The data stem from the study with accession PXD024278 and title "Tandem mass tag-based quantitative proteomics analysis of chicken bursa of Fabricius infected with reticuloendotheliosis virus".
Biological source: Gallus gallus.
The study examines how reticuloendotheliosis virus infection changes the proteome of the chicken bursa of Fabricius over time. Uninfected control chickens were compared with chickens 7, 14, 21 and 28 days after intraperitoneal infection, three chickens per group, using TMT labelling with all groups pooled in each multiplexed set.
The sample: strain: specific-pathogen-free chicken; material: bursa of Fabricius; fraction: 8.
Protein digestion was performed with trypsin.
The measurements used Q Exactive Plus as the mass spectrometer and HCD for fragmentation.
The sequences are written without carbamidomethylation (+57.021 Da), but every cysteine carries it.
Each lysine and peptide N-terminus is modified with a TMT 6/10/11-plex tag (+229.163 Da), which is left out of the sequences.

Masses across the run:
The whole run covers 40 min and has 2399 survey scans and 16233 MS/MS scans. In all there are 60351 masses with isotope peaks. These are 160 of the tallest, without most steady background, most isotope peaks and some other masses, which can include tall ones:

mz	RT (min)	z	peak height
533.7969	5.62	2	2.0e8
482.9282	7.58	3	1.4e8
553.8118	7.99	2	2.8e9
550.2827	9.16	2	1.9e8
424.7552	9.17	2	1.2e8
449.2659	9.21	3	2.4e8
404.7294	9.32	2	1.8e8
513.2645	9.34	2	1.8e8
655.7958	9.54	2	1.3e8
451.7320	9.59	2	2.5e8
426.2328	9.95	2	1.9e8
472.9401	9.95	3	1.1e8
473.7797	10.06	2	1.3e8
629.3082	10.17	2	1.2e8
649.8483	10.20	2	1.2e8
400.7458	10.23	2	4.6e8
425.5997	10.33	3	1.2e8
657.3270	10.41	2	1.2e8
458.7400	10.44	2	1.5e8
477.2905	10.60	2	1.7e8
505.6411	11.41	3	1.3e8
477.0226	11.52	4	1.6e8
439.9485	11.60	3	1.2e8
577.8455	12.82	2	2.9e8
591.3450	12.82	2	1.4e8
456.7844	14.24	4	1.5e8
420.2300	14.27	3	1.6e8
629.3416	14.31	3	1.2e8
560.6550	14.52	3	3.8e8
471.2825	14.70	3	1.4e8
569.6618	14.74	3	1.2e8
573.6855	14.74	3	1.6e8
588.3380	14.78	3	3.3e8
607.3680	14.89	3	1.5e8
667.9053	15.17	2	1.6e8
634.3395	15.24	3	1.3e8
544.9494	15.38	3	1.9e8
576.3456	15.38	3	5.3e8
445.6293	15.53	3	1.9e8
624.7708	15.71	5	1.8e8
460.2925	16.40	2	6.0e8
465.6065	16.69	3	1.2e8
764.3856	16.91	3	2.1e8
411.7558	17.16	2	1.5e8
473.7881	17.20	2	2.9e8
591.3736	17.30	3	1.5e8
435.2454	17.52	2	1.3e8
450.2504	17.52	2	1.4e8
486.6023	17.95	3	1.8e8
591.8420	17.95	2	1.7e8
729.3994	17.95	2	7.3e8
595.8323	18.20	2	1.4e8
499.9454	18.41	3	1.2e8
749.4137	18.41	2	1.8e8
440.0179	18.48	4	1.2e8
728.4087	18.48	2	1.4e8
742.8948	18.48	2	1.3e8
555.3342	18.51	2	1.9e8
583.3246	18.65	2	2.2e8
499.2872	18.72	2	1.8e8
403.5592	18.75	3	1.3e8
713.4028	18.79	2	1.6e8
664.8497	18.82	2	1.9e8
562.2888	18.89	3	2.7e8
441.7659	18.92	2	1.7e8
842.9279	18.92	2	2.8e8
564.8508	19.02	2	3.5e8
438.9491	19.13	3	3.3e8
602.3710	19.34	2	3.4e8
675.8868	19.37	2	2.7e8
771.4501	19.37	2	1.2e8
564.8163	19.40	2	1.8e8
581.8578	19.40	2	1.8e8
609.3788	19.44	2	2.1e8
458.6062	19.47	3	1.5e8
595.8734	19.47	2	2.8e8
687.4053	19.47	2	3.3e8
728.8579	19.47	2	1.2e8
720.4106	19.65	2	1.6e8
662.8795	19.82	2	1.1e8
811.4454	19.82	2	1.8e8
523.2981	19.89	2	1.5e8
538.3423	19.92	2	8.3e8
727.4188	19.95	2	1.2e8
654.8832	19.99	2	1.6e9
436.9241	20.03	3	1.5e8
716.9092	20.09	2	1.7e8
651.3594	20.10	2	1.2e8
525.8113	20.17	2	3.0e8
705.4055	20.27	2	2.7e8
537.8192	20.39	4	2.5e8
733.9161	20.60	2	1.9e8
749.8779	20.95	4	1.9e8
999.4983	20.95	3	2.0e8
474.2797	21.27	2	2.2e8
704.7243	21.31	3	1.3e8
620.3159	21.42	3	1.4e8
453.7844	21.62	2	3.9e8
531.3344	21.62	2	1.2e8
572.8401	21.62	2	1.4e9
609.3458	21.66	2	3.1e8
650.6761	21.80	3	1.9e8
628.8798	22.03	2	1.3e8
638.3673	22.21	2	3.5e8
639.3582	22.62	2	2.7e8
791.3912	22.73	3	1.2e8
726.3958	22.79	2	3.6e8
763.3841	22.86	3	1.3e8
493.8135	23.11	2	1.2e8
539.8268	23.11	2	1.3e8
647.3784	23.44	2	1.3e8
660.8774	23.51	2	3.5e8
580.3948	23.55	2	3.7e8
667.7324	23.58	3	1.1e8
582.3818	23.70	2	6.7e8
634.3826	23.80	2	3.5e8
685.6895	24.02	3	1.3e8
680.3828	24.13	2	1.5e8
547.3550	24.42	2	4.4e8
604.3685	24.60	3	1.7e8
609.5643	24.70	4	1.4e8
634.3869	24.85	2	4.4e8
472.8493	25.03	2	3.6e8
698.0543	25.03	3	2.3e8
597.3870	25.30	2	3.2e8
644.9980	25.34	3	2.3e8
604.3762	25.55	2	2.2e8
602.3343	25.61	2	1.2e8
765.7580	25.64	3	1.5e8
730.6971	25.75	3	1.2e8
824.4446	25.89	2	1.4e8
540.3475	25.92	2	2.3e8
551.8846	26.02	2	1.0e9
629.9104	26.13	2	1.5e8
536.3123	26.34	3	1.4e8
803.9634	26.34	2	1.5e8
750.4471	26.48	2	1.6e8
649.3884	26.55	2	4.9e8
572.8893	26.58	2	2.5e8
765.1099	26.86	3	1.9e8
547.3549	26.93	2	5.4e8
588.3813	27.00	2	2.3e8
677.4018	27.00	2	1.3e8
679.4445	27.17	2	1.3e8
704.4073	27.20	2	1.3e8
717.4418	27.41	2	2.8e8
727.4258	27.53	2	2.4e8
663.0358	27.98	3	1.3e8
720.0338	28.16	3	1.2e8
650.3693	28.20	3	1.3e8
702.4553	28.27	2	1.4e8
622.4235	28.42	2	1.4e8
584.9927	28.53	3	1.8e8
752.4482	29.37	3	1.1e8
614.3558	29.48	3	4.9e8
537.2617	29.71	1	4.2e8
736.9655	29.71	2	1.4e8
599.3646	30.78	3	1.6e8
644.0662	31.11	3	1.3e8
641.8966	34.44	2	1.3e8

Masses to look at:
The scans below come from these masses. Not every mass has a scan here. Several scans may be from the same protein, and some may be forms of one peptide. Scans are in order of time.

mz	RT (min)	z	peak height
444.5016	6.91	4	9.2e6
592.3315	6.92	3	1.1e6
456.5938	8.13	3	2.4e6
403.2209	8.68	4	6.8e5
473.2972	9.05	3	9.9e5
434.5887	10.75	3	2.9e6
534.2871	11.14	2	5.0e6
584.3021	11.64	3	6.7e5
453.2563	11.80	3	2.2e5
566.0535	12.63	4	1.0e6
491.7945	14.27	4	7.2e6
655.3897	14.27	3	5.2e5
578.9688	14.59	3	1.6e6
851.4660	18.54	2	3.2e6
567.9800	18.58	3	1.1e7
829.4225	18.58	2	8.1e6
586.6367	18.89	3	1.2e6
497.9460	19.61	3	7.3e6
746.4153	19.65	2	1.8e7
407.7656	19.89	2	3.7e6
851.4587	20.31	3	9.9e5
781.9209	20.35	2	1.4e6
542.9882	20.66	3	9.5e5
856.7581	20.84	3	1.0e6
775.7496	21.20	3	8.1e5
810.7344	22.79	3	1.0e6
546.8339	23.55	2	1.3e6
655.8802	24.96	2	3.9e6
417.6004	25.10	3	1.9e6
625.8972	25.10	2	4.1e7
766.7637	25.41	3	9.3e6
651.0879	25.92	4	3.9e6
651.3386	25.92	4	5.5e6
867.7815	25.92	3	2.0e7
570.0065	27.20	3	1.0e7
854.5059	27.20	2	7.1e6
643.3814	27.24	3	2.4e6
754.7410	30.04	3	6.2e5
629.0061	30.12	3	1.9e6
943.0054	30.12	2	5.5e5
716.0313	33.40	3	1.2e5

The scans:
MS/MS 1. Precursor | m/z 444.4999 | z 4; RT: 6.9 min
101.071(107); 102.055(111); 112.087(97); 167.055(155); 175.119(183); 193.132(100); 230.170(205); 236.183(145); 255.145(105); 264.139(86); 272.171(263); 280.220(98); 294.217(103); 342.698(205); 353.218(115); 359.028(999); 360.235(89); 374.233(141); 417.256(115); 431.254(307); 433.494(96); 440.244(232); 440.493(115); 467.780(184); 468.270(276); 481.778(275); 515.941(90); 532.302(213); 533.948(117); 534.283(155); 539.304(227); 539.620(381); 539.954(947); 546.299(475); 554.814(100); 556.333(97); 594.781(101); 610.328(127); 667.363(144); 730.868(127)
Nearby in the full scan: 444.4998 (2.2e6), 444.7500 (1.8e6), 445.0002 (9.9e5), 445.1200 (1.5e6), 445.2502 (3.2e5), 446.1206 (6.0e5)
Possible peptides: {"KCNTEQAGRPR": 0.99}
Marked peaks: 175.119 = y1+ +R, 272.171 = y2+ +P, 556.333 = y5+ +AGR, 342.698 = y6++ +Q, 594.781 = y10++, 294.217 = b1++ +K, 374.233 = b2++ +C, 431.254 = b3++ +N, 481.778 = b4++ +T, 546.299 = b5++ +E, 610.328 = b6++ +Q, 255.145 = y2-NH3+, 468.270 = y4-NH3+, 539.304 = y5-NH3+, 667.363 = y6-NH3+, 440.244 = prec-NH3++++, 101.071 = imm Q, 102.055 = imm E, 112.087 = imm R-NH3, 230.170 = tag ion, 440.493 = prec-NH3++++ iso1

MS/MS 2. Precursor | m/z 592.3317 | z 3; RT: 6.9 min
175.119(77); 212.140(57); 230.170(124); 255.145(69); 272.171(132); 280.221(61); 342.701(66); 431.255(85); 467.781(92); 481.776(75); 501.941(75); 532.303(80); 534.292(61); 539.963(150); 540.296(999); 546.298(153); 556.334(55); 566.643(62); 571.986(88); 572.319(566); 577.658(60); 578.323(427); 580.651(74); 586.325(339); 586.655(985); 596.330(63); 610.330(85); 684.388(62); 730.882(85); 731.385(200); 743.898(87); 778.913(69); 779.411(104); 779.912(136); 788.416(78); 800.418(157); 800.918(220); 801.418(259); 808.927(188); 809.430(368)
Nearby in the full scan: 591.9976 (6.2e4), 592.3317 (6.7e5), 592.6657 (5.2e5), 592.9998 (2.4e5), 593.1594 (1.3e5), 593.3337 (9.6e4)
Same neutral mass as scan 1, at another charge and at about the same time. The peaks in common include scan 1's b3++, b4++, b5++, b6++, y1+, y2+, y5+ and y6++.
Possible peptides: {"KCNTEQAGRPR": 0.98}
Marked peaks: 175.119 = y1+ +R, 272.171 = y2+ +P, 556.334 = y5+ +AGR, 684.388 = y6+ +Q, 342.701 = y6++, 431.255 = b3++ +KCN, 481.776 = b4++ +T, 546.298 = b5++ +E, 610.330 = b6++ +Q, 255.145 = y2-NH3+, 743.898 = b9-NH3++, 586.325 = prec-H2O+++, 586.655 = prec-NH3+++, 230.170 = tag ion

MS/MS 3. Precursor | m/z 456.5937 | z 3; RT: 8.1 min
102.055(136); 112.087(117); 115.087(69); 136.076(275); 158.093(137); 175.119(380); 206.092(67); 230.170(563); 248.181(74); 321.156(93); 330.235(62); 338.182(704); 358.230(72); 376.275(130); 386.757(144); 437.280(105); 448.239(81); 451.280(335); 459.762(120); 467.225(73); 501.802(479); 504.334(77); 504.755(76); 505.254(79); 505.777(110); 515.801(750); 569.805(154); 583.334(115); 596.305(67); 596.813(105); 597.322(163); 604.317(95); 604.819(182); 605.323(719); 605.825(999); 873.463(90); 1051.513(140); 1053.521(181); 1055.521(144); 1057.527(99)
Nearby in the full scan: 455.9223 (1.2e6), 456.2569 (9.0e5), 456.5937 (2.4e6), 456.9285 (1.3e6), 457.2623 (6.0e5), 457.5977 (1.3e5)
Possible peptides: {"QKGEEYR": 0.99}
Marked peaks: 175.119 = y1+ +R, 338.182 = y2+ +Y, 467.225 = y3+ +E, 505.777 = y6++ +KGE, 358.230 = b1+ +Q, 386.757 = b3++ +KG, 451.280 = b4++ +E, 515.801 = b5++ +E, 158.093 = y1-NH3+, 321.156 = y2-NH3+, 330.235 = a1+, 102.055 = imm E, 112.087 = imm R-NH3, 136.076 = imm Y, 230.170 = tag ion

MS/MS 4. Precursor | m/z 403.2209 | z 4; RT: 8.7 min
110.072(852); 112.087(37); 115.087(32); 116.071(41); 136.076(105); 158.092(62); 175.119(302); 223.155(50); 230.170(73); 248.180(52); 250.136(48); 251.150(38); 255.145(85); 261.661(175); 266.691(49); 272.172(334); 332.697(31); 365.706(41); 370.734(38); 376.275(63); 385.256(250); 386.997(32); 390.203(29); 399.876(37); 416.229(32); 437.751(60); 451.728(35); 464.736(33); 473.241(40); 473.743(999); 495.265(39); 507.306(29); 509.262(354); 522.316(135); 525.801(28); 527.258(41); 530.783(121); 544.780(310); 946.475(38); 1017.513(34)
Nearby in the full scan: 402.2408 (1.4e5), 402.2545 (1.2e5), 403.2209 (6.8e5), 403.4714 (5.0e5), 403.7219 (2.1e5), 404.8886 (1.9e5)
Possible peptides: {"RTNETDAAHLPR": 0.99}
Marked peaks: 175.119 = y1+ +R, 272.172 = y2+ +P, 385.256 = y3+ +L, 522.316 = y4+ +H, 261.661 = y4++, 332.697 = y6++ +AA, 365.706 = b4++, 416.229 = b5++ +T, 946.475 = b6+ +D, 473.743 = b6++, 1017.513 = b7+ +A, 509.262 = b7++, 544.780 = b8++ +A, 158.092 = y1-NH3+, 255.145 = y2-NH3+, 464.736 = b6-H2O++, 223.155 = int. HL-CO, 251.150 = int. HL, 110.072 = imm H, 112.087 = imm R-NH3, 230.170 = tag ion

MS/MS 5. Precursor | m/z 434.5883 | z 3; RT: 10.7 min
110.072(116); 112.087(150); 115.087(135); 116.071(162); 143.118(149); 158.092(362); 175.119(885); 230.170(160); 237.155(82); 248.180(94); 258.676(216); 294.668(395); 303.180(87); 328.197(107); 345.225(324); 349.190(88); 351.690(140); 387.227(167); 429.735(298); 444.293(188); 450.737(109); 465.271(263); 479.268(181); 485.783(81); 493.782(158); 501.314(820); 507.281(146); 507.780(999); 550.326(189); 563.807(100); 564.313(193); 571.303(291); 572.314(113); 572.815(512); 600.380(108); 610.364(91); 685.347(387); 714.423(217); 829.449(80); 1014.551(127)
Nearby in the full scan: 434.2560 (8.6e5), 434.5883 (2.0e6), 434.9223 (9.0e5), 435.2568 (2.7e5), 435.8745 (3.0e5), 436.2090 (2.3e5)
Possible peptides: {"SRDNVGVGIR": 0.99}
Marked peaks: 175.119 = y1+ +R, 345.225 = y3+ +GI, 444.293 = y4+ +V, 501.314 = y5+ +G, 600.380 = y6+ +V, 714.423 = y7+ +N, 829.449 = y8+ +D, 237.155 = b2++ +SR, 294.668 = b3++ +D, 351.690 = b4++ +N, 429.735 = b6++ +VG, 479.268 = b7++ +V, 1014.551 = b8+ +G, 507.780 = b8++, 158.092 = y1-NH3+, 328.197 = y3-NH3+, 571.303 = b3-NH3+, 685.347 = b4-NH3+, 112.087 = imm R-NH3, 230.170 = tag ion

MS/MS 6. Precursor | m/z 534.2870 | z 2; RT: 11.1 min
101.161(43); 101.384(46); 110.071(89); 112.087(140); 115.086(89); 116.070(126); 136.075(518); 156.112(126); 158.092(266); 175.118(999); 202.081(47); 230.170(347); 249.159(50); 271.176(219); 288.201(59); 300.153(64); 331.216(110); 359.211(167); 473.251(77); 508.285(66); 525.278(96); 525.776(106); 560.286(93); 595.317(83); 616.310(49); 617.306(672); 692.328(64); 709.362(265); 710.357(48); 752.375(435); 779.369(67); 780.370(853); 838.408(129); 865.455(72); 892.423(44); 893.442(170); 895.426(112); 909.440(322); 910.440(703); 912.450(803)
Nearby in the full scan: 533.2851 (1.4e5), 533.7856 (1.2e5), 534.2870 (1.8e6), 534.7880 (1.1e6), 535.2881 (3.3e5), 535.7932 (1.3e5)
Possible peptides: {"ENSGYLR": 0.99}
Marked peaks: 175.118 = y1+ +R, 288.201 = y2+ +L, 508.285 = y4+ +GY, 595.317 = y5+ +S, 709.362 = y6+ +N, 359.211 = b1+ +E, 473.251 = b2+ +N, 560.286 = b3+ +S, 617.306 = b4+ +G, 780.370 = b5+ +Y, 158.092 = y1-NH3+, 271.176 = y2-NH3+, 692.328 = y6-NH3+, 331.216 = a1+, 752.375 = a5+, 525.278 = prec-H2O++, 525.776 = prec-NH3++, 202.081 = int. NS, 112.087 = imm R-NH3, 136.075 = imm Y, 230.170 = tag ion

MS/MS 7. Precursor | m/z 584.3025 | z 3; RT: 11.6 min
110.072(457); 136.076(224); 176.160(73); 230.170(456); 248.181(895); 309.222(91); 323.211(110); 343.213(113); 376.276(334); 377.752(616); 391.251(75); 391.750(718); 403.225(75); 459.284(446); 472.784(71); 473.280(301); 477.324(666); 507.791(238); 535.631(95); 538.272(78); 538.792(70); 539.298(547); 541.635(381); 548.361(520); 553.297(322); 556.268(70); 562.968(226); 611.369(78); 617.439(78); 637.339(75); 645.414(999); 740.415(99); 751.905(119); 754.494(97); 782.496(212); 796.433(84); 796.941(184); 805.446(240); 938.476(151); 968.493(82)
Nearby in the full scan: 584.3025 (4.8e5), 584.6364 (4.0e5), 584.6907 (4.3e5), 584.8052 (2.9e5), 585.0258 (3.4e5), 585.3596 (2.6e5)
Possible peptides: {"M[Oxidation]NALEM[Oxidation]DHATK": 0.90}
Marked peaks: 376.276 = y1+ +K, 477.324 = y2+ +T, 548.361 = y3+ +A, 343.213 = y4++ +H, 611.369 = b4-CH4SO+, 740.415 = b5-CH4SO+, 562.968 = prec-CH4SO+++, 110.072 = imm H, 230.170 = tag ion

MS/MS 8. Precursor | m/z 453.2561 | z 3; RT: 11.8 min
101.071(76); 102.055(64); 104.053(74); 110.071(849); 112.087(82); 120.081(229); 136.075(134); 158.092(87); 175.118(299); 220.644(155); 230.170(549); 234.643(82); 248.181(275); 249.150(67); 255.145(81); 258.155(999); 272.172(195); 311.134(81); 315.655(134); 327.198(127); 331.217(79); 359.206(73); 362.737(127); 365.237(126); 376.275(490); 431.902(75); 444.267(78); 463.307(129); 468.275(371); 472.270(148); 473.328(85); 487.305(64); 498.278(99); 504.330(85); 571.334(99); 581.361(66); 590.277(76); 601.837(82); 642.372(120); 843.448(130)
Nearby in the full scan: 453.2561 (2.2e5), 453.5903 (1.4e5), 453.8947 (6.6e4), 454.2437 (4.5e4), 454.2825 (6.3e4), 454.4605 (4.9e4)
Possible peptides: {"THLFDSRPR": 0.99}
Marked peaks: 175.118 = y1+ +R, 272.172 = y2+ +P, 258.155 = y4++ +SR, 331.217 = b1+ +T, 468.275 = b2+ +H, 234.643 = b2++, 581.361 = b3+ +L, 843.448 = b5+ +FD, 158.092 = y1-NH3+, 255.145 = y2-NH3+, 498.278 = y4-NH3+, 249.150 = y4-H2O++, 110.071 = imm H, 112.087 = imm R-NH3, 120.081 = imm F, 230.170 = tag ion

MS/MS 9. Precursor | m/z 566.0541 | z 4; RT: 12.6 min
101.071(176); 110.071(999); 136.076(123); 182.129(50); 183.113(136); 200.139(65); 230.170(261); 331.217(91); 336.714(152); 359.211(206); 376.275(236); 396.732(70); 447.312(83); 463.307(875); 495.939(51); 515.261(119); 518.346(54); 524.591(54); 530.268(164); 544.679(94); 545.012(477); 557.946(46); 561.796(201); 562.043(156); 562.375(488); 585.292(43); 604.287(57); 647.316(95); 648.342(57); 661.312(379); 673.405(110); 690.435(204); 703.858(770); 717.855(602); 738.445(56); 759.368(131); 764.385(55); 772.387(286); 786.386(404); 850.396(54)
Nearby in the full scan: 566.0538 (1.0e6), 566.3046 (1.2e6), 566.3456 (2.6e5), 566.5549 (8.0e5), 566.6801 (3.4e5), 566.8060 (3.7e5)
Possible peptides: {"EPSSEYRENLHQVSK": 0.99}
Marked peaks: 376.275 = y1+ +K, 463.307 = y2+ +S, 562.375 = y3+ +V, 690.435 = y4+ +Q, 359.211 = b1+ +E, 759.368 = b5+, 604.287 = b8++ +YRE, 661.312 = b9++ +N, 717.855 = b10++ +L, 786.386 = b11++ +H, 524.591 = b11+++, 673.405 = y4-NH3+, 336.714 = y4-H2O++, 331.217 = a1+, 561.796 = prec-NH3++++, 101.071 = imm Q, 110.071 = imm H, 136.076 = imm Y, 230.170 = tag ion, 562.043 = prec-NH3++++ iso1

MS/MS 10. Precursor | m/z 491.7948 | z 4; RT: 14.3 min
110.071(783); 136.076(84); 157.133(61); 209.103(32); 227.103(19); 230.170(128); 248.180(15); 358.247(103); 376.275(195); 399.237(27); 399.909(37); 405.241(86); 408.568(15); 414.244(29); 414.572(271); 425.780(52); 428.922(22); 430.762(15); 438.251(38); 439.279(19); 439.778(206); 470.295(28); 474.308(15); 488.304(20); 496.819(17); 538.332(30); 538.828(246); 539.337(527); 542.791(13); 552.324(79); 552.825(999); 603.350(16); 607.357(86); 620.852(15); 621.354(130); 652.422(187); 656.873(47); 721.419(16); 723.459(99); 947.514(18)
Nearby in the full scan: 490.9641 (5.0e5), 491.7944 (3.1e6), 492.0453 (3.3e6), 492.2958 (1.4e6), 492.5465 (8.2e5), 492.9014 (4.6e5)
Possible peptides: {"QKYPEHAIYK": 0.99}
Marked peaks: 376.275 = y1+ +K, 539.337 = y2+ +Y, 652.422 = y3+ +I, 723.459 = y4+ +A, 430.762 = y5++ +H, 358.247 = b2++ +QK, 439.778 = b3++ +Y, 488.304 = b4++ +P, 552.825 = b5++ +E, 621.354 = b6++ +H, 414.572 = b6+++, 656.873 = b7++ +A, 438.251 = b7+++, 209.103 = int. HA, 227.103 = int. PE, 110.071 = imm H, 136.076 = imm Y, 230.170 = tag ion

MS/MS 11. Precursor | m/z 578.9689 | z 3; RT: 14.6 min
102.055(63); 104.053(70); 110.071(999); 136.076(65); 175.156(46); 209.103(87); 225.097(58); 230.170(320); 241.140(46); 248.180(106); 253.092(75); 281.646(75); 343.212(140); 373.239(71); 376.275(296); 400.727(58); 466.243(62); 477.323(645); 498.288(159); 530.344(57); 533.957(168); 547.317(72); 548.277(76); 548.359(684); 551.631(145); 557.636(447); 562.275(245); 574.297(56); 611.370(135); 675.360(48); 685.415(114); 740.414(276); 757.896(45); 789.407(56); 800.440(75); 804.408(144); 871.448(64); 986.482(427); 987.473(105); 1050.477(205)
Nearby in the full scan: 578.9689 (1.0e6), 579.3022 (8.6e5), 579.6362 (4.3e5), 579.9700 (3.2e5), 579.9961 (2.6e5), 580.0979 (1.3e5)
Against scan 7, this peptide measures about 16.00 Da lighter. Shared peaks include that scan's y1+, y2+, y3+ and y4++.
Possible peptides: {"M[Oxidation]NALEMDHATK": 0.99}
Marked peaks: 376.275 = y1+ +K, 477.323 = y2+ +T, 548.359 = y3+ +A, 685.415 = y4+ +H, 343.212 = y4++, 800.440 = y5+ +D, 400.727 = y5++, 466.243 = y6++ +M, 562.275 = b3+ +M[Oxidation]NA, 675.360 = b4+ +L, 804.408 = b5+ +E, 1050.477 = b7+ +MD, 530.344 = y3-H2O+, 498.288 = b3-CH4SO+, 611.370 = b4-CH4SO+, 740.414 = b5-CH4SO+, 871.448 = b6-CH4SO+, 986.482 = b7-CH4SO+, 557.636 = prec-CH4SO+++, 209.103 = int. HA, 225.097 = int. DH-CO, 253.092 = int. DH, 102.055 = imm E, 104.053 = imm M, 110.071 = imm H, 230.170 = tag ion

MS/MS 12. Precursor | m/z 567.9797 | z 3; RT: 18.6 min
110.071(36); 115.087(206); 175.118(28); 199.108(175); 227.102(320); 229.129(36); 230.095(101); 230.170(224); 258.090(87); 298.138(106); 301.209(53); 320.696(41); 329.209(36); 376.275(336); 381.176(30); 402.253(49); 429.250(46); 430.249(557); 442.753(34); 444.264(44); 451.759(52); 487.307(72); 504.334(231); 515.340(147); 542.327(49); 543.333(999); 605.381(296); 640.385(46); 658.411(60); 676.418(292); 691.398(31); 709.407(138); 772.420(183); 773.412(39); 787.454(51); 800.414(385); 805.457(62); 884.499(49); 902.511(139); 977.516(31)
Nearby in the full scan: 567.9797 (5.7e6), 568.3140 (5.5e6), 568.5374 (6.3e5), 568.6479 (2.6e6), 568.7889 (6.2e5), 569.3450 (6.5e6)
Possible peptides: {"AEIPCPEATQK": 0.99}
Marked peaks: 376.275 = y1+ +K, 504.334 = y2+ +Q, 605.381 = y3+ +T, 676.418 = y4+ +A, 805.457 = y5+ +E, 902.511 = y6+ +P, 451.759 = y6++, 301.209 = b1+ +A, 430.249 = b2+ +E, 543.333 = b3+ +I, 640.385 = b4+ +P, 800.414 = b5+ +C, 487.307 = y2-NH3+, 658.411 = y4-H2O+, 787.454 = y5-H2O+, 884.499 = y6-H2O+, 442.753 = y6-H2O++, 402.253 = a2+, 515.340 = a3+, 772.420 = a5+, 199.108 = int. PE-CO, 227.102 = int. PE, 230.095 = int. PC-CO, 258.090 = int. PC, 298.138 = int. PEA, 230.170 = tag ion

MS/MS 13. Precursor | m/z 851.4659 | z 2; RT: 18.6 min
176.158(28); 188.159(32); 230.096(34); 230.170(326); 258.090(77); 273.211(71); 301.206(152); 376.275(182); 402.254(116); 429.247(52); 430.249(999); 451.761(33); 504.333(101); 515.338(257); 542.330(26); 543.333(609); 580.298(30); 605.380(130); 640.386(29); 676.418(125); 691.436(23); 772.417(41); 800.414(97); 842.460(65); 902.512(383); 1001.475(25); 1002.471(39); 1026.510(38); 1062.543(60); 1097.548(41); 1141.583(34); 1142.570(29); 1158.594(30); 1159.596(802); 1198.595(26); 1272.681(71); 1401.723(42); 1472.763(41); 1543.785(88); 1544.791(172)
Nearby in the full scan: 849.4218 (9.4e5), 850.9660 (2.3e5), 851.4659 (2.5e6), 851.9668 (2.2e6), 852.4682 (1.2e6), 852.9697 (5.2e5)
Same neutral mass as scan 12, in a different charge state and at about the same time. Recurring here: scan 12's b4+, b5+, y1+, y2+, y3+, y4+, y6+ and y6++.
Possible peptides: {"AEIPCPEATQK": 0.99}
Marked peaks: 376.275 = y1+ +K, 504.333 = y2+ +Q, 605.380 = y3+ +T, 676.418 = y4+ +A, 902.512 = y6+ +PE, 451.761 = y6++, 1062.543 = y7+ +C, 1159.596 = y8+ +P, 580.298 = y8++, 1272.681 = y9+ +I, 1401.723 = y10+ +E, 301.206 = b1+ +A, 430.249 = b2+ +E, 543.333 = b3+ +I, 640.386 = b4+ +P, 800.414 = b5+ +C, 1026.510 = b7+ +PE, 1097.548 = b8+ +A, 1198.595 = b9+ +T, 1141.583 = y8-H2O+, 1142.570 = y8-NH3+, 273.211 = a1+, 402.254 = a2+, 515.338 = a3+, 772.417 = a5+, 842.460 = prec-H2O++, 230.096 = int. PC-CO, 258.090 = int. PC, 230.170 = tag ion

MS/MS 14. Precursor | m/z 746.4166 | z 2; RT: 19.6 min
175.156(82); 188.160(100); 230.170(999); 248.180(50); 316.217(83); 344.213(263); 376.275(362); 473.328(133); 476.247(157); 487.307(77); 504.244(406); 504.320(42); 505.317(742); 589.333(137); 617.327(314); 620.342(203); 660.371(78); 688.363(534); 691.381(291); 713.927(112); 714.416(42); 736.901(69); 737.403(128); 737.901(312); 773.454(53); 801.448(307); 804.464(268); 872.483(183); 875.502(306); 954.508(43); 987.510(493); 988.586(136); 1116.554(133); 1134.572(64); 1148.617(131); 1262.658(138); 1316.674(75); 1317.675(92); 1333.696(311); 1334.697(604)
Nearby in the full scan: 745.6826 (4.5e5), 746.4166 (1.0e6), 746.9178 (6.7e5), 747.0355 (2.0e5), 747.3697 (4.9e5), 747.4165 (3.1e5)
Possible peptides: {"NCLALADEK": 0.99}
Marked peaks: 376.275 = y1+ +K, 505.317 = y2+ +E, 620.342 = y3+ +D, 691.381 = y4+ +A, 804.464 = y5+ +L, 875.502 = y6+ +A, 988.586 = y7+ +L, 1148.617 = y8+ +C, 344.213 = b1+ +N, 504.244 = b2+ +C, 617.327 = b3+ +L, 688.363 = b4+ +A, 801.448 = b5+ +L, 872.483 = b6+ +A, 987.510 = b7+ +D, 1116.554 = b8+ +E, 487.307 = y2-H2O+, 316.217 = a1+, 476.247 = a2+, 589.333 = a3+, 660.371 = a4+, 773.454 = a5+, 737.403 = prec-H2O++, 737.901 = prec-NH3++, 230.170 = tag ion

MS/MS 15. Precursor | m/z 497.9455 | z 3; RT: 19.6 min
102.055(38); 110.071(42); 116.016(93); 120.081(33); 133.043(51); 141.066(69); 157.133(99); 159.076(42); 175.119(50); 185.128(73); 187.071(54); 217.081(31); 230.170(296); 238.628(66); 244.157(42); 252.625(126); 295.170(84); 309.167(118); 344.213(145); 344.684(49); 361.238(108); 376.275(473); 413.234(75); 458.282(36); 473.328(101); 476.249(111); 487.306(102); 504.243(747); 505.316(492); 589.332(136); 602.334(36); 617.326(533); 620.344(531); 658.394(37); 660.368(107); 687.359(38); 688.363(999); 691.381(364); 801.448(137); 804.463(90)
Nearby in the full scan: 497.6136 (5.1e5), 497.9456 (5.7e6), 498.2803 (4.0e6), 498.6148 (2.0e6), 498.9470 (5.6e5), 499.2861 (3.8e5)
The same neutral mass as scan 14, in a different charge state and at about the same time. Recurring here: that scan's b3+, b4+, b5+, y1+, y2+, y3+, y4+ and y5+.
Possible peptides: {"NCLALADEK": 0.99}
Marked peaks: 376.275 = y1+ +K, 505.316 = y2+ +E, 620.344 = y3+ +D, 691.381 = y4+ +A, 804.463 = y5+ +L, 344.213 = b1+ +N, 504.243 = b2+ +C, 617.326 = b3+ +L, 688.363 = b4+ +A, 801.448 = b5+ +L, 487.306 = y2-H2O+, 244.157 = y2-H2O++, 602.334 = y3-H2O+, 476.249 = a2+, 589.332 = a3+, 660.368 = a4+, 157.133 = int. LA-CO, 159.076 = int. AD-CO, 185.128 = int. LA, 187.071 = int. AD, 102.055 = imm E, 133.043 = imm C(cam), 230.170 = tag ion

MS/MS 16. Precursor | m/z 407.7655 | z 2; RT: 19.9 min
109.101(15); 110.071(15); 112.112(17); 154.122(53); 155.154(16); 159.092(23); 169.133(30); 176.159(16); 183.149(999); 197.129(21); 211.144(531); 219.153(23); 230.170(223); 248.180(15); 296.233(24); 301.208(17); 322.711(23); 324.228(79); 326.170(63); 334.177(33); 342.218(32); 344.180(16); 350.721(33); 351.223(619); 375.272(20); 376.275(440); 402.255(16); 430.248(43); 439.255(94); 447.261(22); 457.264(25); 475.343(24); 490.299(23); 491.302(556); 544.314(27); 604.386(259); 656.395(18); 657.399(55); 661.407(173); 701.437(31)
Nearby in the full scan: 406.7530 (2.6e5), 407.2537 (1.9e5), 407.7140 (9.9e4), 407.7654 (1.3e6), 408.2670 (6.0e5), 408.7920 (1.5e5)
Possible peptides: no reliable match

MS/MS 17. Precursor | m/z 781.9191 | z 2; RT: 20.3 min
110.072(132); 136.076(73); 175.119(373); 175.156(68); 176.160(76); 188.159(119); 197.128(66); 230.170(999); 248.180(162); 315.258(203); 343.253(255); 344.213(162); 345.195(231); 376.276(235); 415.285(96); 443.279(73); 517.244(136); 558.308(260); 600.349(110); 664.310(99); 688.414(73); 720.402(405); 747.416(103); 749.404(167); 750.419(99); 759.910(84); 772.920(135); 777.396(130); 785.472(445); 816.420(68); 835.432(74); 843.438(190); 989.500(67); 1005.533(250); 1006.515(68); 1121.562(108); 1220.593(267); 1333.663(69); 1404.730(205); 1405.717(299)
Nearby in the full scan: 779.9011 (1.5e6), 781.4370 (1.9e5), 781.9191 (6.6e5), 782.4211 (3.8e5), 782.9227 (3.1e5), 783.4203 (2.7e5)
Possible peptides: {"IFQESEGTPVAR": 0.55}
Marked peaks: 175.119 = y1+ +R, 600.349 = y6+, 816.420 = y8+ +SE, 1220.593 = y11+ +FQE, 343.253 = b1+ +I, 747.416 = b4+ +FQE, 1121.562 = b8+, 315.258 = a1+, 772.920 = prec-H2O++, 230.170 = tag ion

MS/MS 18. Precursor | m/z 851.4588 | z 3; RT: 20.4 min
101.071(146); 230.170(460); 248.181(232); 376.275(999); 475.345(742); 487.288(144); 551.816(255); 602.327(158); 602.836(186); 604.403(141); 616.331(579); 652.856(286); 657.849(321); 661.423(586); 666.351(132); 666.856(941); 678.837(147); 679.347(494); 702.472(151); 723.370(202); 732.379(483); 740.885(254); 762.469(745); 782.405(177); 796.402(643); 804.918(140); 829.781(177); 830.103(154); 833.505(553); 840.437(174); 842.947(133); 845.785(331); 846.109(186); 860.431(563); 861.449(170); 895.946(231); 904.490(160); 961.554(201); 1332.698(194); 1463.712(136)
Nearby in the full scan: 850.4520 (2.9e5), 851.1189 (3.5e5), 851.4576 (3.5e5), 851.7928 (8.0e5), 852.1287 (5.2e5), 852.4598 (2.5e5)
Possible peptides: {"KQEEEETMQQATWVK": 0.99}
Marked peaks: 376.275 = y1+ +K, 475.345 = y2+ +V, 661.423 = y3+ +W, 762.469 = y4+ +T, 833.505 = y5+ +A, 961.554 = y6+ +Q, 487.288 = b4++, 551.816 = b5++ +E, 616.331 = b6++ +E, 1332.698 = b7+ +T, 666.856 = b7++, 732.379 = b8++ +M, 796.402 = b9++ +Q, 860.431 = b10++ +Q, 895.946 = b11++ +A, 602.327 = y8-NH3++, 657.849 = b7-H2O++, 723.370 = b8-H2O++, 845.785 = prec-NH3+++, 101.071 = imm Q, 230.170 = tag ion

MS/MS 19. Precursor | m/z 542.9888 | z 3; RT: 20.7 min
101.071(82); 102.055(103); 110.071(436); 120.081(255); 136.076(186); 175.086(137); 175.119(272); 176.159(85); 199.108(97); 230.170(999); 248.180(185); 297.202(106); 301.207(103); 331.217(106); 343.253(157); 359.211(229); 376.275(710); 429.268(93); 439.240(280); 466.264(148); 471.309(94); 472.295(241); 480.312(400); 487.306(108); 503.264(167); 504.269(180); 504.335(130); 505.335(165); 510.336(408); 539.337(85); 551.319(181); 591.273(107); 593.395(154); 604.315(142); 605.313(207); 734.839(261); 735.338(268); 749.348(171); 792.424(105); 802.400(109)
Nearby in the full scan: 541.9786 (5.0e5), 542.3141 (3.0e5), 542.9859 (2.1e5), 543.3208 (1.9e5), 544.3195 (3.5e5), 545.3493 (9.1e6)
Possible peptides: {"IHLLEGETEK": 0.55}
Marked peaks: 376.275 = y1+ +K, 792.424 = y5+, 343.253 = b1+ +I, 480.312 = b2+ +H, 593.395 = b3+ +L, 297.202 = b3++, 487.306 = y2-H2O+, 102.055 = imm E, 110.071 = imm H, 230.170 = tag ion

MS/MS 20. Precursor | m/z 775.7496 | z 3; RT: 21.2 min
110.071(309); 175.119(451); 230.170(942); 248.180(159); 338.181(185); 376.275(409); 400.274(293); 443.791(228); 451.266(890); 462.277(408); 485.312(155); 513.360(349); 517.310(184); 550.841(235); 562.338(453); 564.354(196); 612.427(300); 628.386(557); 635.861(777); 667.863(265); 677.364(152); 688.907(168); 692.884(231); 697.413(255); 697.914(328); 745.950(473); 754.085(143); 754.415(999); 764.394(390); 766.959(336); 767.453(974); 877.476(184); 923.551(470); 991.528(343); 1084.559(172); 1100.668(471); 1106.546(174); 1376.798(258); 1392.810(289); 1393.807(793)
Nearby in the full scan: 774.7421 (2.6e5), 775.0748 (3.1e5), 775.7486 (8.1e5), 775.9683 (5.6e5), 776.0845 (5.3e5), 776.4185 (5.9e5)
Possible peptides: {"KLGEM[Oxidation]WN[Deamidated]NLSDGEK": 0.98}
Marked peaks: 376.275 = y1+ +K, 562.338 = y3+ +GE, 677.364 = y4+ +D, 764.394 = y5+ +S, 877.476 = y6+ +L, 991.528 = y7+ +N, 1106.546 = y8+ +N[Deamidated], 443.791 = b4++, 517.310 = b5++ +M[Oxidation], 667.863 = b7++ +WN[Deamidated], 754.415 = prec-CH4SO+++, 230.170 = tag ion

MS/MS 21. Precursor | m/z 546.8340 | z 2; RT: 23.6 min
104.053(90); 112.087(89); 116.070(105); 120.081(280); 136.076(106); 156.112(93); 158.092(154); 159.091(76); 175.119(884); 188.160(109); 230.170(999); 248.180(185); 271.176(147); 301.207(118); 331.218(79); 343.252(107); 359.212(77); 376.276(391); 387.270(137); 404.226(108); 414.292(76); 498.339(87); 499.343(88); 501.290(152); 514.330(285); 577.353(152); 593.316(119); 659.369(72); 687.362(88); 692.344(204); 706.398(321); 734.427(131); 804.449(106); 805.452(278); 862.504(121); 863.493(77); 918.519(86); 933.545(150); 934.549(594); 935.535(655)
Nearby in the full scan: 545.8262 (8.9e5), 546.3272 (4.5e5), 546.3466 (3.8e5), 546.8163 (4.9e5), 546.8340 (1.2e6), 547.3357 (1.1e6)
Possible peptides: {"AIYEVLR": 0.70, "ALYEVIR": 0.05}
These differ only by I and L, which have the same mass.
Marked peaks (top candidate): 175.119 = y1+ +R, 387.270 = y3+ +VL, 301.207 = b1+ +A, 414.292 = b2+ +I, 577.353 = b3+ +Y, 706.398 = b4+ +E, 805.452 = b5+ +V, 158.092 = y1-NH3+, 271.176 = y2-NH3+, 112.087 = imm R-NH3, 136.076 = imm Y, 230.170 = tag ion

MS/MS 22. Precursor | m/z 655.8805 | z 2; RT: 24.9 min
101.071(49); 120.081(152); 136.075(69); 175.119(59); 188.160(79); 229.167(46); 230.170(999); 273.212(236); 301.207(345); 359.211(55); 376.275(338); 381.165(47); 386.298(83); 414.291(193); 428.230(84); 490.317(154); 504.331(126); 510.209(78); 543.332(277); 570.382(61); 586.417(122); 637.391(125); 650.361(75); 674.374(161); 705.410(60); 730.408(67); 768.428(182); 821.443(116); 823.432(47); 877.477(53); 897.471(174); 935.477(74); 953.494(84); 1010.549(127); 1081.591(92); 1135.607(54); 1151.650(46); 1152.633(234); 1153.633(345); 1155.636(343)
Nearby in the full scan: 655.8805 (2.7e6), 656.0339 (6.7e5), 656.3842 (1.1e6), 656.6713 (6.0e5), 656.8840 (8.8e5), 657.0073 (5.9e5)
Possible peptides: {"AIEMFNK": 0.99}
Marked peaks: 376.275 = y1+ +K, 490.317 = y2+ +N, 637.391 = y3+ +F, 768.428 = y4+ +M, 897.471 = y5+ +E, 1010.549 = y6+ +I, 301.207 = b1+ +A, 414.291 = b2+ +I, 543.332 = b3+ +E, 674.374 = b4+ +M, 821.443 = b5+ +F, 935.477 = b6+ +N, 273.212 = a1+, 386.298 = a2+, 120.081 = imm F, 230.170 = tag ion

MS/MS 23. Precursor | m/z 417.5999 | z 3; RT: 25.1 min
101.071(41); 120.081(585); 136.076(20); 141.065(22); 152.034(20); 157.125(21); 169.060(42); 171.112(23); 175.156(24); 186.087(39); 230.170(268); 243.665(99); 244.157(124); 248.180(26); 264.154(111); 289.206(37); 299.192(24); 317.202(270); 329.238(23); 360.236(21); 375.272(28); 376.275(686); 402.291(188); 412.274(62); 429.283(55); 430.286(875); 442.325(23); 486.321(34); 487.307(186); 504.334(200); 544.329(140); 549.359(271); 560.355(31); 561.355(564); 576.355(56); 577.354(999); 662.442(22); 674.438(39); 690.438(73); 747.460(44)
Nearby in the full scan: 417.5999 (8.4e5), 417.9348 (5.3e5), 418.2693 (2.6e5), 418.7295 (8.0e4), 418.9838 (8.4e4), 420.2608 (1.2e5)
Possible peptides: {"SLFLGQK": 0.99}
Marked peaks: 376.275 = y1+ +K, 504.334 = y2+ +Q, 561.355 = y3+ +G, 674.438 = y4+ +L, 317.202 = b1+ +S, 430.286 = b2+ +L, 577.354 = b3+ +F, 690.438 = b4+ +L, 747.460 = b5+ +G, 486.321 = y2-H2O+, 487.307 = y2-NH3+, 244.157 = y2-NH3++, 544.329 = y3-NH3+, 412.274 = b2-H2O+, 289.206 = a1+, 402.291 = a2+, 549.359 = a3+, 662.442 = a4+, 171.112 = int. LG, 186.087 = int. GQ, 101.071 = imm Q, 120.081 = imm F, 230.170 = tag ion

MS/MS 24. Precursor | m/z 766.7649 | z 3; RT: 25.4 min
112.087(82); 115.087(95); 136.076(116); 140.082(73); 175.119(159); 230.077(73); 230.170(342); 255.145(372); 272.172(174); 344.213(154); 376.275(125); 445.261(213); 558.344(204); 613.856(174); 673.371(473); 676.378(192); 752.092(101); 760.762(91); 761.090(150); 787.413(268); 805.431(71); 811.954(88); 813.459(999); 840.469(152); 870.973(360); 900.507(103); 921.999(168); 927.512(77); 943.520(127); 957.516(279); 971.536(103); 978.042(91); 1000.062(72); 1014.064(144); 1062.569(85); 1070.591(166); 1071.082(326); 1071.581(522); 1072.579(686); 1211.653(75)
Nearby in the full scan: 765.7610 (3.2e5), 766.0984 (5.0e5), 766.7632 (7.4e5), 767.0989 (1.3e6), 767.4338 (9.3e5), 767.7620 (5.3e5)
Possible peptides: {"NTIN[Deamidated]NIAVRPGLEGYALPR": 0.99}
Marked peaks: 175.119 = y1+ +R, 272.172 = y2+ +P, 676.378 = y6+, 1072.579 = y10+, 813.459 = y15++, 870.973 = y16++ +N[Deamidated], 927.512 = y17++ +I, 978.042 = y18++ +T, 344.213 = b1+ +N, 445.261 = b2+ +T, 558.344 = b3+ +I, 673.371 = b4+ +N[Deamidated], 787.413 = b5+ +N, 971.536 = b7+ +IA, 613.856 = b9++ +VR, 811.954 = b13++, 840.469 = b14++ +G, 921.999 = b15++ +Y, 957.516 = b16++ +A, 1014.064 = b17++ +L, 255.145 = y2-NH3+, 1211.653 = y11-NH3+, 760.762 = prec-H2O+++, 761.090 = prec-NH3+++, 230.077 = int. N[Deamidated]N, 112.087 = imm R-NH3, 136.076 = imm Y, 230.170 = tag ion

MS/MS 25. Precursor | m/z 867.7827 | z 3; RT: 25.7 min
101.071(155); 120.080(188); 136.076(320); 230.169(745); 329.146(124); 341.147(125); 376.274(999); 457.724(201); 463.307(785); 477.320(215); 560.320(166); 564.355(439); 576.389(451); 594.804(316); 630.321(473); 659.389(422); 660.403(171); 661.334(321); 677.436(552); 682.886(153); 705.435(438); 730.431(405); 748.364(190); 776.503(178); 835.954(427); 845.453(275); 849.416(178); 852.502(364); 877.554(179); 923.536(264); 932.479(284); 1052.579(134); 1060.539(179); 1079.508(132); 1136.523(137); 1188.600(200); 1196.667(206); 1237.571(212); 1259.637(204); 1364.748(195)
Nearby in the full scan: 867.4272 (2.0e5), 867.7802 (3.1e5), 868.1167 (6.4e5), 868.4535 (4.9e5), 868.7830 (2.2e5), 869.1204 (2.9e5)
Possible peptides: {"SASADSTTEGTPADGFTVLSTK": 0.99}
Marked peaks: 376.274 = y1+ +K, 477.320 = y2+ +T, 564.355 = y3+ +S, 677.436 = y4+ +L, 776.503 = y5+ +V, 877.554 = y6+ +T, 1196.667 = y9+ +DGF, 1364.748 = y11+ +PA, 682.886 = y11++, 661.334 = b5+, 748.364 = b6+ +S, 849.416 = b7+ +T, 1079.508 = b9+ +TE, 1136.523 = b10+ +G, 1237.571 = b11+ +T, 660.403 = y4-NH3+, 341.147 = int. PADG, 120.080 = imm F, 230.169 = tag ion

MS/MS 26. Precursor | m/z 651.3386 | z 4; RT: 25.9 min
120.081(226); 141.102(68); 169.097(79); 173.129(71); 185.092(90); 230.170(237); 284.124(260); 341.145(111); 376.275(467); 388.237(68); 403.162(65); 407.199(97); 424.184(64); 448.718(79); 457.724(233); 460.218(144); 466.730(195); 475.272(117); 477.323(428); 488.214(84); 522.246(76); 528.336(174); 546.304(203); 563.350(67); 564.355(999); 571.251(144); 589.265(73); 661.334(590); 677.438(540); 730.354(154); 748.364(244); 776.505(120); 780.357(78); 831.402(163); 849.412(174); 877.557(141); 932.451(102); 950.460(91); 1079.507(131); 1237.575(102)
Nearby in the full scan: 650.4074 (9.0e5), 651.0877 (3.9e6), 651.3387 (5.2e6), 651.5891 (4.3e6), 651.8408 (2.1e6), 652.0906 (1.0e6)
Possible peptides: {"SASADSTTEGTPADGFTVLSTK picked at isotope +1": 0.99}
Marked peaks: 376.275 = y1+ +K, 477.323 = y2+ +T, 564.355 = y3+ +S, 677.438 = y4+ +L, 776.505 = y5+ +V, 877.557 = y6+ +T, 388.237 = b2+ +SA, 475.272 = b3+ +S, 546.304 = b4+ +A, 661.334 = b5+ +D, 748.364 = b6+ +S, 849.412 = b7+ +T, 950.460 = b8+ +T, 1079.507 = b9+ +E, 1237.575 = b11+ +GT, 730.354 = b6-H2O+, 831.402 = b7-H2O+, 932.451 = b8-H2O+, 141.102 = int. PA-CO, 169.097 = int. PA, 284.124 = int. PAD, 341.145 = int. PADG, 488.214 = int. PADGF, 589.265 = int. PADGFT, 120.081 = imm F, 230.170 = tag ion

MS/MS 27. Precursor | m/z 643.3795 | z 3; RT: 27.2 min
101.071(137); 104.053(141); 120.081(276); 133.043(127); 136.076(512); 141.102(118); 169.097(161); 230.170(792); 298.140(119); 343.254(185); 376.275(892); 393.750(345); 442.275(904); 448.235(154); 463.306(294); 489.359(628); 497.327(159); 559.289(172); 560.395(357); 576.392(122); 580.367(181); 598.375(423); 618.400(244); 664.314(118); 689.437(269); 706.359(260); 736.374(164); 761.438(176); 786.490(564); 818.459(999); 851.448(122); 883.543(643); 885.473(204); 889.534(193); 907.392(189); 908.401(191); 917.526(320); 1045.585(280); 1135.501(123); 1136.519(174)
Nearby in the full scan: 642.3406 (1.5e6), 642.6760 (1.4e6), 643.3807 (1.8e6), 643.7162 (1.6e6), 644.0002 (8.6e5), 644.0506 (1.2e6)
Possible peptides: {"GPLTYGVQPPAELK": 0.99}
Marked peaks: 376.275 = y1+ +K, 489.359 = y2+ +L, 618.400 = y3+ +E, 689.437 = y4+ +A, 786.490 = y5+ +P, 393.750 = y5++, 883.543 = y6+ +P, 442.275 = y6++, 497.327 = b3+ +GPL, 598.375 = b4+ +T, 761.438 = b5+ +Y, 818.459 = b6+ +G, 917.526 = b7+ +V, 1045.585 = b8+ +Q, 580.367 = b4-H2O+, 889.534 = a7+, 141.102 = int. PA-CO, 169.097 = int. PA, 298.140 = int. PAE, 101.071 = imm Q, 136.076 = imm Y, 230.170 = tag ion

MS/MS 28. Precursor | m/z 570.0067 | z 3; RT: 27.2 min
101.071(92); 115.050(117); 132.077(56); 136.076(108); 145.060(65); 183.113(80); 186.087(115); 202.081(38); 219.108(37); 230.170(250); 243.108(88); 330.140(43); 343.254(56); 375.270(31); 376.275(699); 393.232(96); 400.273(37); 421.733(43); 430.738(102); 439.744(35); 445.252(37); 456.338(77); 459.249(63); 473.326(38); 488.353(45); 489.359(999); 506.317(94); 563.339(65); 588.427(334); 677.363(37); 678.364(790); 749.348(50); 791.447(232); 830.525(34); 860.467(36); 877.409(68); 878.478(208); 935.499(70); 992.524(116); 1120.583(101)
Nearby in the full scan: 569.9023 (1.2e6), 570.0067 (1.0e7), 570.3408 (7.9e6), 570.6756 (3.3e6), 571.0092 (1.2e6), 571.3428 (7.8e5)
Possible peptides: {"YLGDLSGGQVLK": 0.99}
Marked peaks: 376.275 = y1+ +K, 489.359 = y2+ +L, 588.427 = y3+ +V, 830.525 = y6+ +GGQ, 393.232 = b1+ +Y, 506.317 = b2+ +L, 563.339 = b3+ +G, 678.364 = b4+ +D, 791.447 = b5+ +L, 878.478 = b6+ +S, 935.499 = b7+ +G, 992.524 = b8+ +G, 1120.583 = b9+ +Q, 860.467 = b6-H2O+, 115.050 = int. GG, 145.060 = int. SG, 186.087 = int. GQ, 202.081 = int. SGG, 243.108 = int. GGQ, 330.140 = int. SGGQ, 101.071 = imm Q, 136.076 = imm Y, 230.170 = tag ion

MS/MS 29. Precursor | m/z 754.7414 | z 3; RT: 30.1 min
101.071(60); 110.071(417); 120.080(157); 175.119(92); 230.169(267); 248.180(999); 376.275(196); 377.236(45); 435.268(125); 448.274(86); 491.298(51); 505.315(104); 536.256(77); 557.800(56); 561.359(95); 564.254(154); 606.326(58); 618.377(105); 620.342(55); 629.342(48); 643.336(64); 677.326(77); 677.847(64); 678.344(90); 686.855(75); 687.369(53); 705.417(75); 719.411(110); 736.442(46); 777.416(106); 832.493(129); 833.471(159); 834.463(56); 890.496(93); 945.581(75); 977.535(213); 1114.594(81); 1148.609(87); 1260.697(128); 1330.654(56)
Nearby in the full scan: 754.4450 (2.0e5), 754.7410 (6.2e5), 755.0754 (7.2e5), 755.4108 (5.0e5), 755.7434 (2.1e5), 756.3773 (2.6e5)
Possible peptides: {"FAIGSQVSEHSIVQDFIR": 0.99}
Marked peaks: 175.119 = y1+ +R, 435.268 = y3+ +FI, 678.344 = y5+ +QD, 777.416 = y6+ +V, 890.496 = y7+ +I, 977.535 = y8+ +S, 1114.594 = y9+ +H, 557.800 = y9++, 1330.654 = y11+ +SE, 377.236 = b1+ +F, 448.274 = b2+ +A, 561.359 = b3+ +I, 618.377 = b4+ +G, 705.417 = b5+ +S, 833.471 = b6+ +Q, 1148.609 = b9+ +VSE, 643.336 = b10++ +H, 686.855 = b11++ +S, 677.847 = b11-H2O++, 101.071 = imm Q, 110.071 = imm H, 120.080 = imm F, 230.169 = tag ion

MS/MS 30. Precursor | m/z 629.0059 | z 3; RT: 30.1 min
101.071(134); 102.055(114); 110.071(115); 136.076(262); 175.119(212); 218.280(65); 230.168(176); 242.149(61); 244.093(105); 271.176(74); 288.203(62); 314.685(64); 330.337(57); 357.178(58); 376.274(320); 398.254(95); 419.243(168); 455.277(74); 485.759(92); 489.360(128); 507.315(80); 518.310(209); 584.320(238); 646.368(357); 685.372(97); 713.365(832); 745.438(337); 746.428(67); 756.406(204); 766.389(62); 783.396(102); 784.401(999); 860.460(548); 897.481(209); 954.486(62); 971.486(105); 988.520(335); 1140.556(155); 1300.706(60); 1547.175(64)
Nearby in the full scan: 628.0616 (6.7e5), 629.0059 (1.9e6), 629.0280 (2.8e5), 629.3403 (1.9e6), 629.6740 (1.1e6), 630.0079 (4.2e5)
Possible peptides: {"PAGEEALQDVQVMLR": 0.99}
Marked peaks: 175.119 = y1+ +R, 288.203 = y2+ +L, 419.243 = y3+ +M, 518.310 = y4+ +V, 646.368 = y5+ +Q, 745.438 = y6+ +V, 860.460 = y7+ +D, 988.520 = y8+ +Q, 398.254 = b2+ +PA, 455.277 = b3+ +G, 584.320 = b4+ +E, 713.365 = b5+ +E, 784.401 = b6+ +A, 897.481 = b7+ +L, 1140.556 = b9+ +QD, 271.176 = y2-NH3+, 971.486 = y8-NH3+, 485.759 = y8-H2O++, 766.389 = b6-H2O+, 685.372 = a5+, 756.406 = a6+, 242.149 = int. LQ, 244.093 = int. QD, 357.178 = int. LQD, 101.071 = imm Q, 102.055 = imm E, 230.168 = tag ion

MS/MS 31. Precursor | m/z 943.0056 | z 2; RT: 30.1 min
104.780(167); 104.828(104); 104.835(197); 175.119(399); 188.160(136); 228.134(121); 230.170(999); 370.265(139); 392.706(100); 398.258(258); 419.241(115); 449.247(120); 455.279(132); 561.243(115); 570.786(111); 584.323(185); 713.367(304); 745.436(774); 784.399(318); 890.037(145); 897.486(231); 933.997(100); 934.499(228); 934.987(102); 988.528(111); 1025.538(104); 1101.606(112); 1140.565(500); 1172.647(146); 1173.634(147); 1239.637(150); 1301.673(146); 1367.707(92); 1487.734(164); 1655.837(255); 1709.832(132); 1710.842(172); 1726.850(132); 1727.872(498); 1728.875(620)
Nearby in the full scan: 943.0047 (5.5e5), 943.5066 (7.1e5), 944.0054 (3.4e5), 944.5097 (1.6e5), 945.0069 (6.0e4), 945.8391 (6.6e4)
The same neutral mass as scan 30, at another charge and at about the same time. Recurring here: that scan's b5+, b6+, b7+, b9+, y1+, y3+, y6+ and y8+.
Possible peptides: {"PAGEEALQDVQVMLR": 0.99}
Marked peaks: 175.119 = y1+ +R, 419.241 = y3+ +ML, 745.436 = y6+ +VQV, 988.528 = y8+ +QD, 1101.606 = y9+ +L, 1172.647 = y10+ +A, 1301.673 = y11+ +E, 1487.734 = y13+ +GE, 398.258 = b2+ +PA, 455.279 = b3+ +G, 584.323 = b4+ +E, 713.367 = b5+ +E, 784.399 = b6+ +A, 897.486 = b7+ +L, 1025.538 = b8+ +Q, 1140.565 = b9+ +D, 1239.637 = b10+ +V, 1367.707 = b11+ +Q, 370.265 = a2+, 933.997 = prec-H2O++, 934.499 = prec-NH3++, 228.134 = int. VQ, 230.170 = tag ion

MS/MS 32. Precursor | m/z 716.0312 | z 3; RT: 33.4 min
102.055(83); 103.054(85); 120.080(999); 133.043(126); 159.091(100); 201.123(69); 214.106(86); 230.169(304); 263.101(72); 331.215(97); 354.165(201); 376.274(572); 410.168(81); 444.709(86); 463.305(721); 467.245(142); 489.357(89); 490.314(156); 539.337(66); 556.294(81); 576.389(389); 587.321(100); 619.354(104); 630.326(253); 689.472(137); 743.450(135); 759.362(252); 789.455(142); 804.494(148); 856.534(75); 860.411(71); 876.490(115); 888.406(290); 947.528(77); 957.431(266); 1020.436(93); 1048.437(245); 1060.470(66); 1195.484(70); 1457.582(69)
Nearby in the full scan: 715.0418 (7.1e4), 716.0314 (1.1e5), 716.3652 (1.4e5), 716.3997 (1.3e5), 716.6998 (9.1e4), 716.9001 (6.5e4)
Possible peptides: {"TPSDEECFFDLLSK": 0.99}
Marked peaks: 376.274 = y1+ +K, 463.305 = y2+ +S, 576.389 = y3+ +L, 689.472 = y4+ +L, 804.494 = y5+ +D, 331.215 = b1+ +T, 630.326 = b4+ +PSD, 759.362 = b5+ +E, 888.406 = b6+ +E, 1048.437 = b7+ +C, 1195.484 = b8+ +F, 1457.582 = b10+ +FD, 860.411 = a6+, 1020.436 = a7+, 201.123 = int. LS, 263.101 = int. FD, 410.168 = int. FFD, 102.055 = imm E, 120.080 = imm F, 133.043 = imm C(cam), 230.169 = tag ion

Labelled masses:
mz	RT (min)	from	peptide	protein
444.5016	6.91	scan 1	KCNTEQAGRPR	MCM5
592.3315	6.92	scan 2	KCNTEQAGRPR	MCM5
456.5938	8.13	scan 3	QKGEEYR	BPTF
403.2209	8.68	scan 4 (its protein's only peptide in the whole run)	RTNETDAAHLPR	CDK5RAP2 (rests on one peptide)
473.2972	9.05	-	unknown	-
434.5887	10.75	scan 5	SRDNVGVGIR	MCM5
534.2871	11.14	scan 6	ENSGYLR	TOMM70
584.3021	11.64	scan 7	M[Oxidation]NALEM[Oxidation]DHATK	HMOX1
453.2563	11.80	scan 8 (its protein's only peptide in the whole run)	THLFDSRPR	PXDN (rests on one peptide)
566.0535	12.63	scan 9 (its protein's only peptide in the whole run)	EPSSEYRENLHQVSK	MRTO4 (rests on one peptide)
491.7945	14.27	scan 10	QKYPEHAIYK	MCM5
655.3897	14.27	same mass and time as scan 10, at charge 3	QKYPEHAIYK	MCM5
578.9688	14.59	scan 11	M[Oxidation]NALEMDHATK	HMOX1
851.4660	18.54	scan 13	AEIPCPEATQK	HMOX1
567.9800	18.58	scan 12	AEIPCPEATQK	HMOX1
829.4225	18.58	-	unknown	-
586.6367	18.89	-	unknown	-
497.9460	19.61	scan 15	NCLALADEK	MACROH2A1
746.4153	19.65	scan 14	NCLALADEK	MACROH2A1
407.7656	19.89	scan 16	unknown	-
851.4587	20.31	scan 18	KQEEEETMQQATWVK	BPTF
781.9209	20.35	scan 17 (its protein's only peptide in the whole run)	IFQESEGTPVAR (uncertain)	RRM2, if the peptide is right (rests on one peptide)
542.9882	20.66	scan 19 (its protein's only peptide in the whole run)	IHLLEGETEK (uncertain)	BBS4, if the peptide is right (rests on one peptide)
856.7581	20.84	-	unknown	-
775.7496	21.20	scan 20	KLGEM[Oxidation]WN[Deamidated]NLSDGEK	HMGB3
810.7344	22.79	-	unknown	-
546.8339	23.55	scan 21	AIYEVLR (uncertain)	BPTF, if the peptide is right
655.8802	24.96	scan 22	AIEMFNK	TOMM70
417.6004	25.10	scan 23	SLFLGQK	MACROH2A1
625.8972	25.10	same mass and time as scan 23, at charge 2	SLFLGQK	MACROH2A1
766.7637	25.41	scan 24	NTIN[Deamidated]NIAVRPGLEGYALPR	MCM5
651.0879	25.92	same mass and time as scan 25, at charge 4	SASADSTTEGTPADGFTVLSTK	MACROH2A1
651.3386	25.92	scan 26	SASADSTTEGTPADGFTVLSTK picked at isotope +1	MACROH2A1
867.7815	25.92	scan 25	SASADSTTEGTPADGFTVLSTK	MACROH2A1
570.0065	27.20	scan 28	YLGDLSGGQVLK	HMOX1
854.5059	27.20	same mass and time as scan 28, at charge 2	YLGDLSGGQVLK	HMOX1
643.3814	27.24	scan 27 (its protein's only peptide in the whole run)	GPLTYGVQPPAELK	LRRC47 (rests on one peptide)
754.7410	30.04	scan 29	FAIGSQVSEHSIVQDFIR	MCM5
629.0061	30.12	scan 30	PAGEEALQDVQVMLR	MCM5
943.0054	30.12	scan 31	PAGEEALQDVQVMLR	MCM5
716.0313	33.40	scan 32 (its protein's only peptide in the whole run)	TPSDEECFFDLLSK	GPSM1 (rests on one peptide)

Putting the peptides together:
- Scans 1, 2, 5, 10, 24, 29, 30 and 31: 6 peptides of DNA replication licensing factor MCM5 (MCM5, Q5ZKL0). These scans cover residues 115-129, 177-206, 281-290 and 683-710 of its 734 residues.
- Scans 3 and 18: 2 peptides of Bromodomain PHD finger transcription factor (BPTF, A0A8V1AC76). These scans cover residues 930-944 and 956-962 of its 2864 residues. Scan 21 may belong here too.
- Scans 6 and 22: 2 peptides of Mitochondrial import receptor subunit TOM70 (TOMM70, F1NNH9). These scans cover residues 269-275 and 539-545 of its 583 residues.
- Scans 7, 11, 12, 13 and 28: 3 peptides of Heme oxygenase 1 (HMOX1, P14791). These scans cover residues 106-116, 140-151 and 189-199 of its 296 residues.
- Scans 14, 15, 23, 25 and 26: 3 peptides of Core histone macro-H2A.1 (MACROH2A1, O93327). These scans cover residues 168-196 and 293-301 of its 369 residues.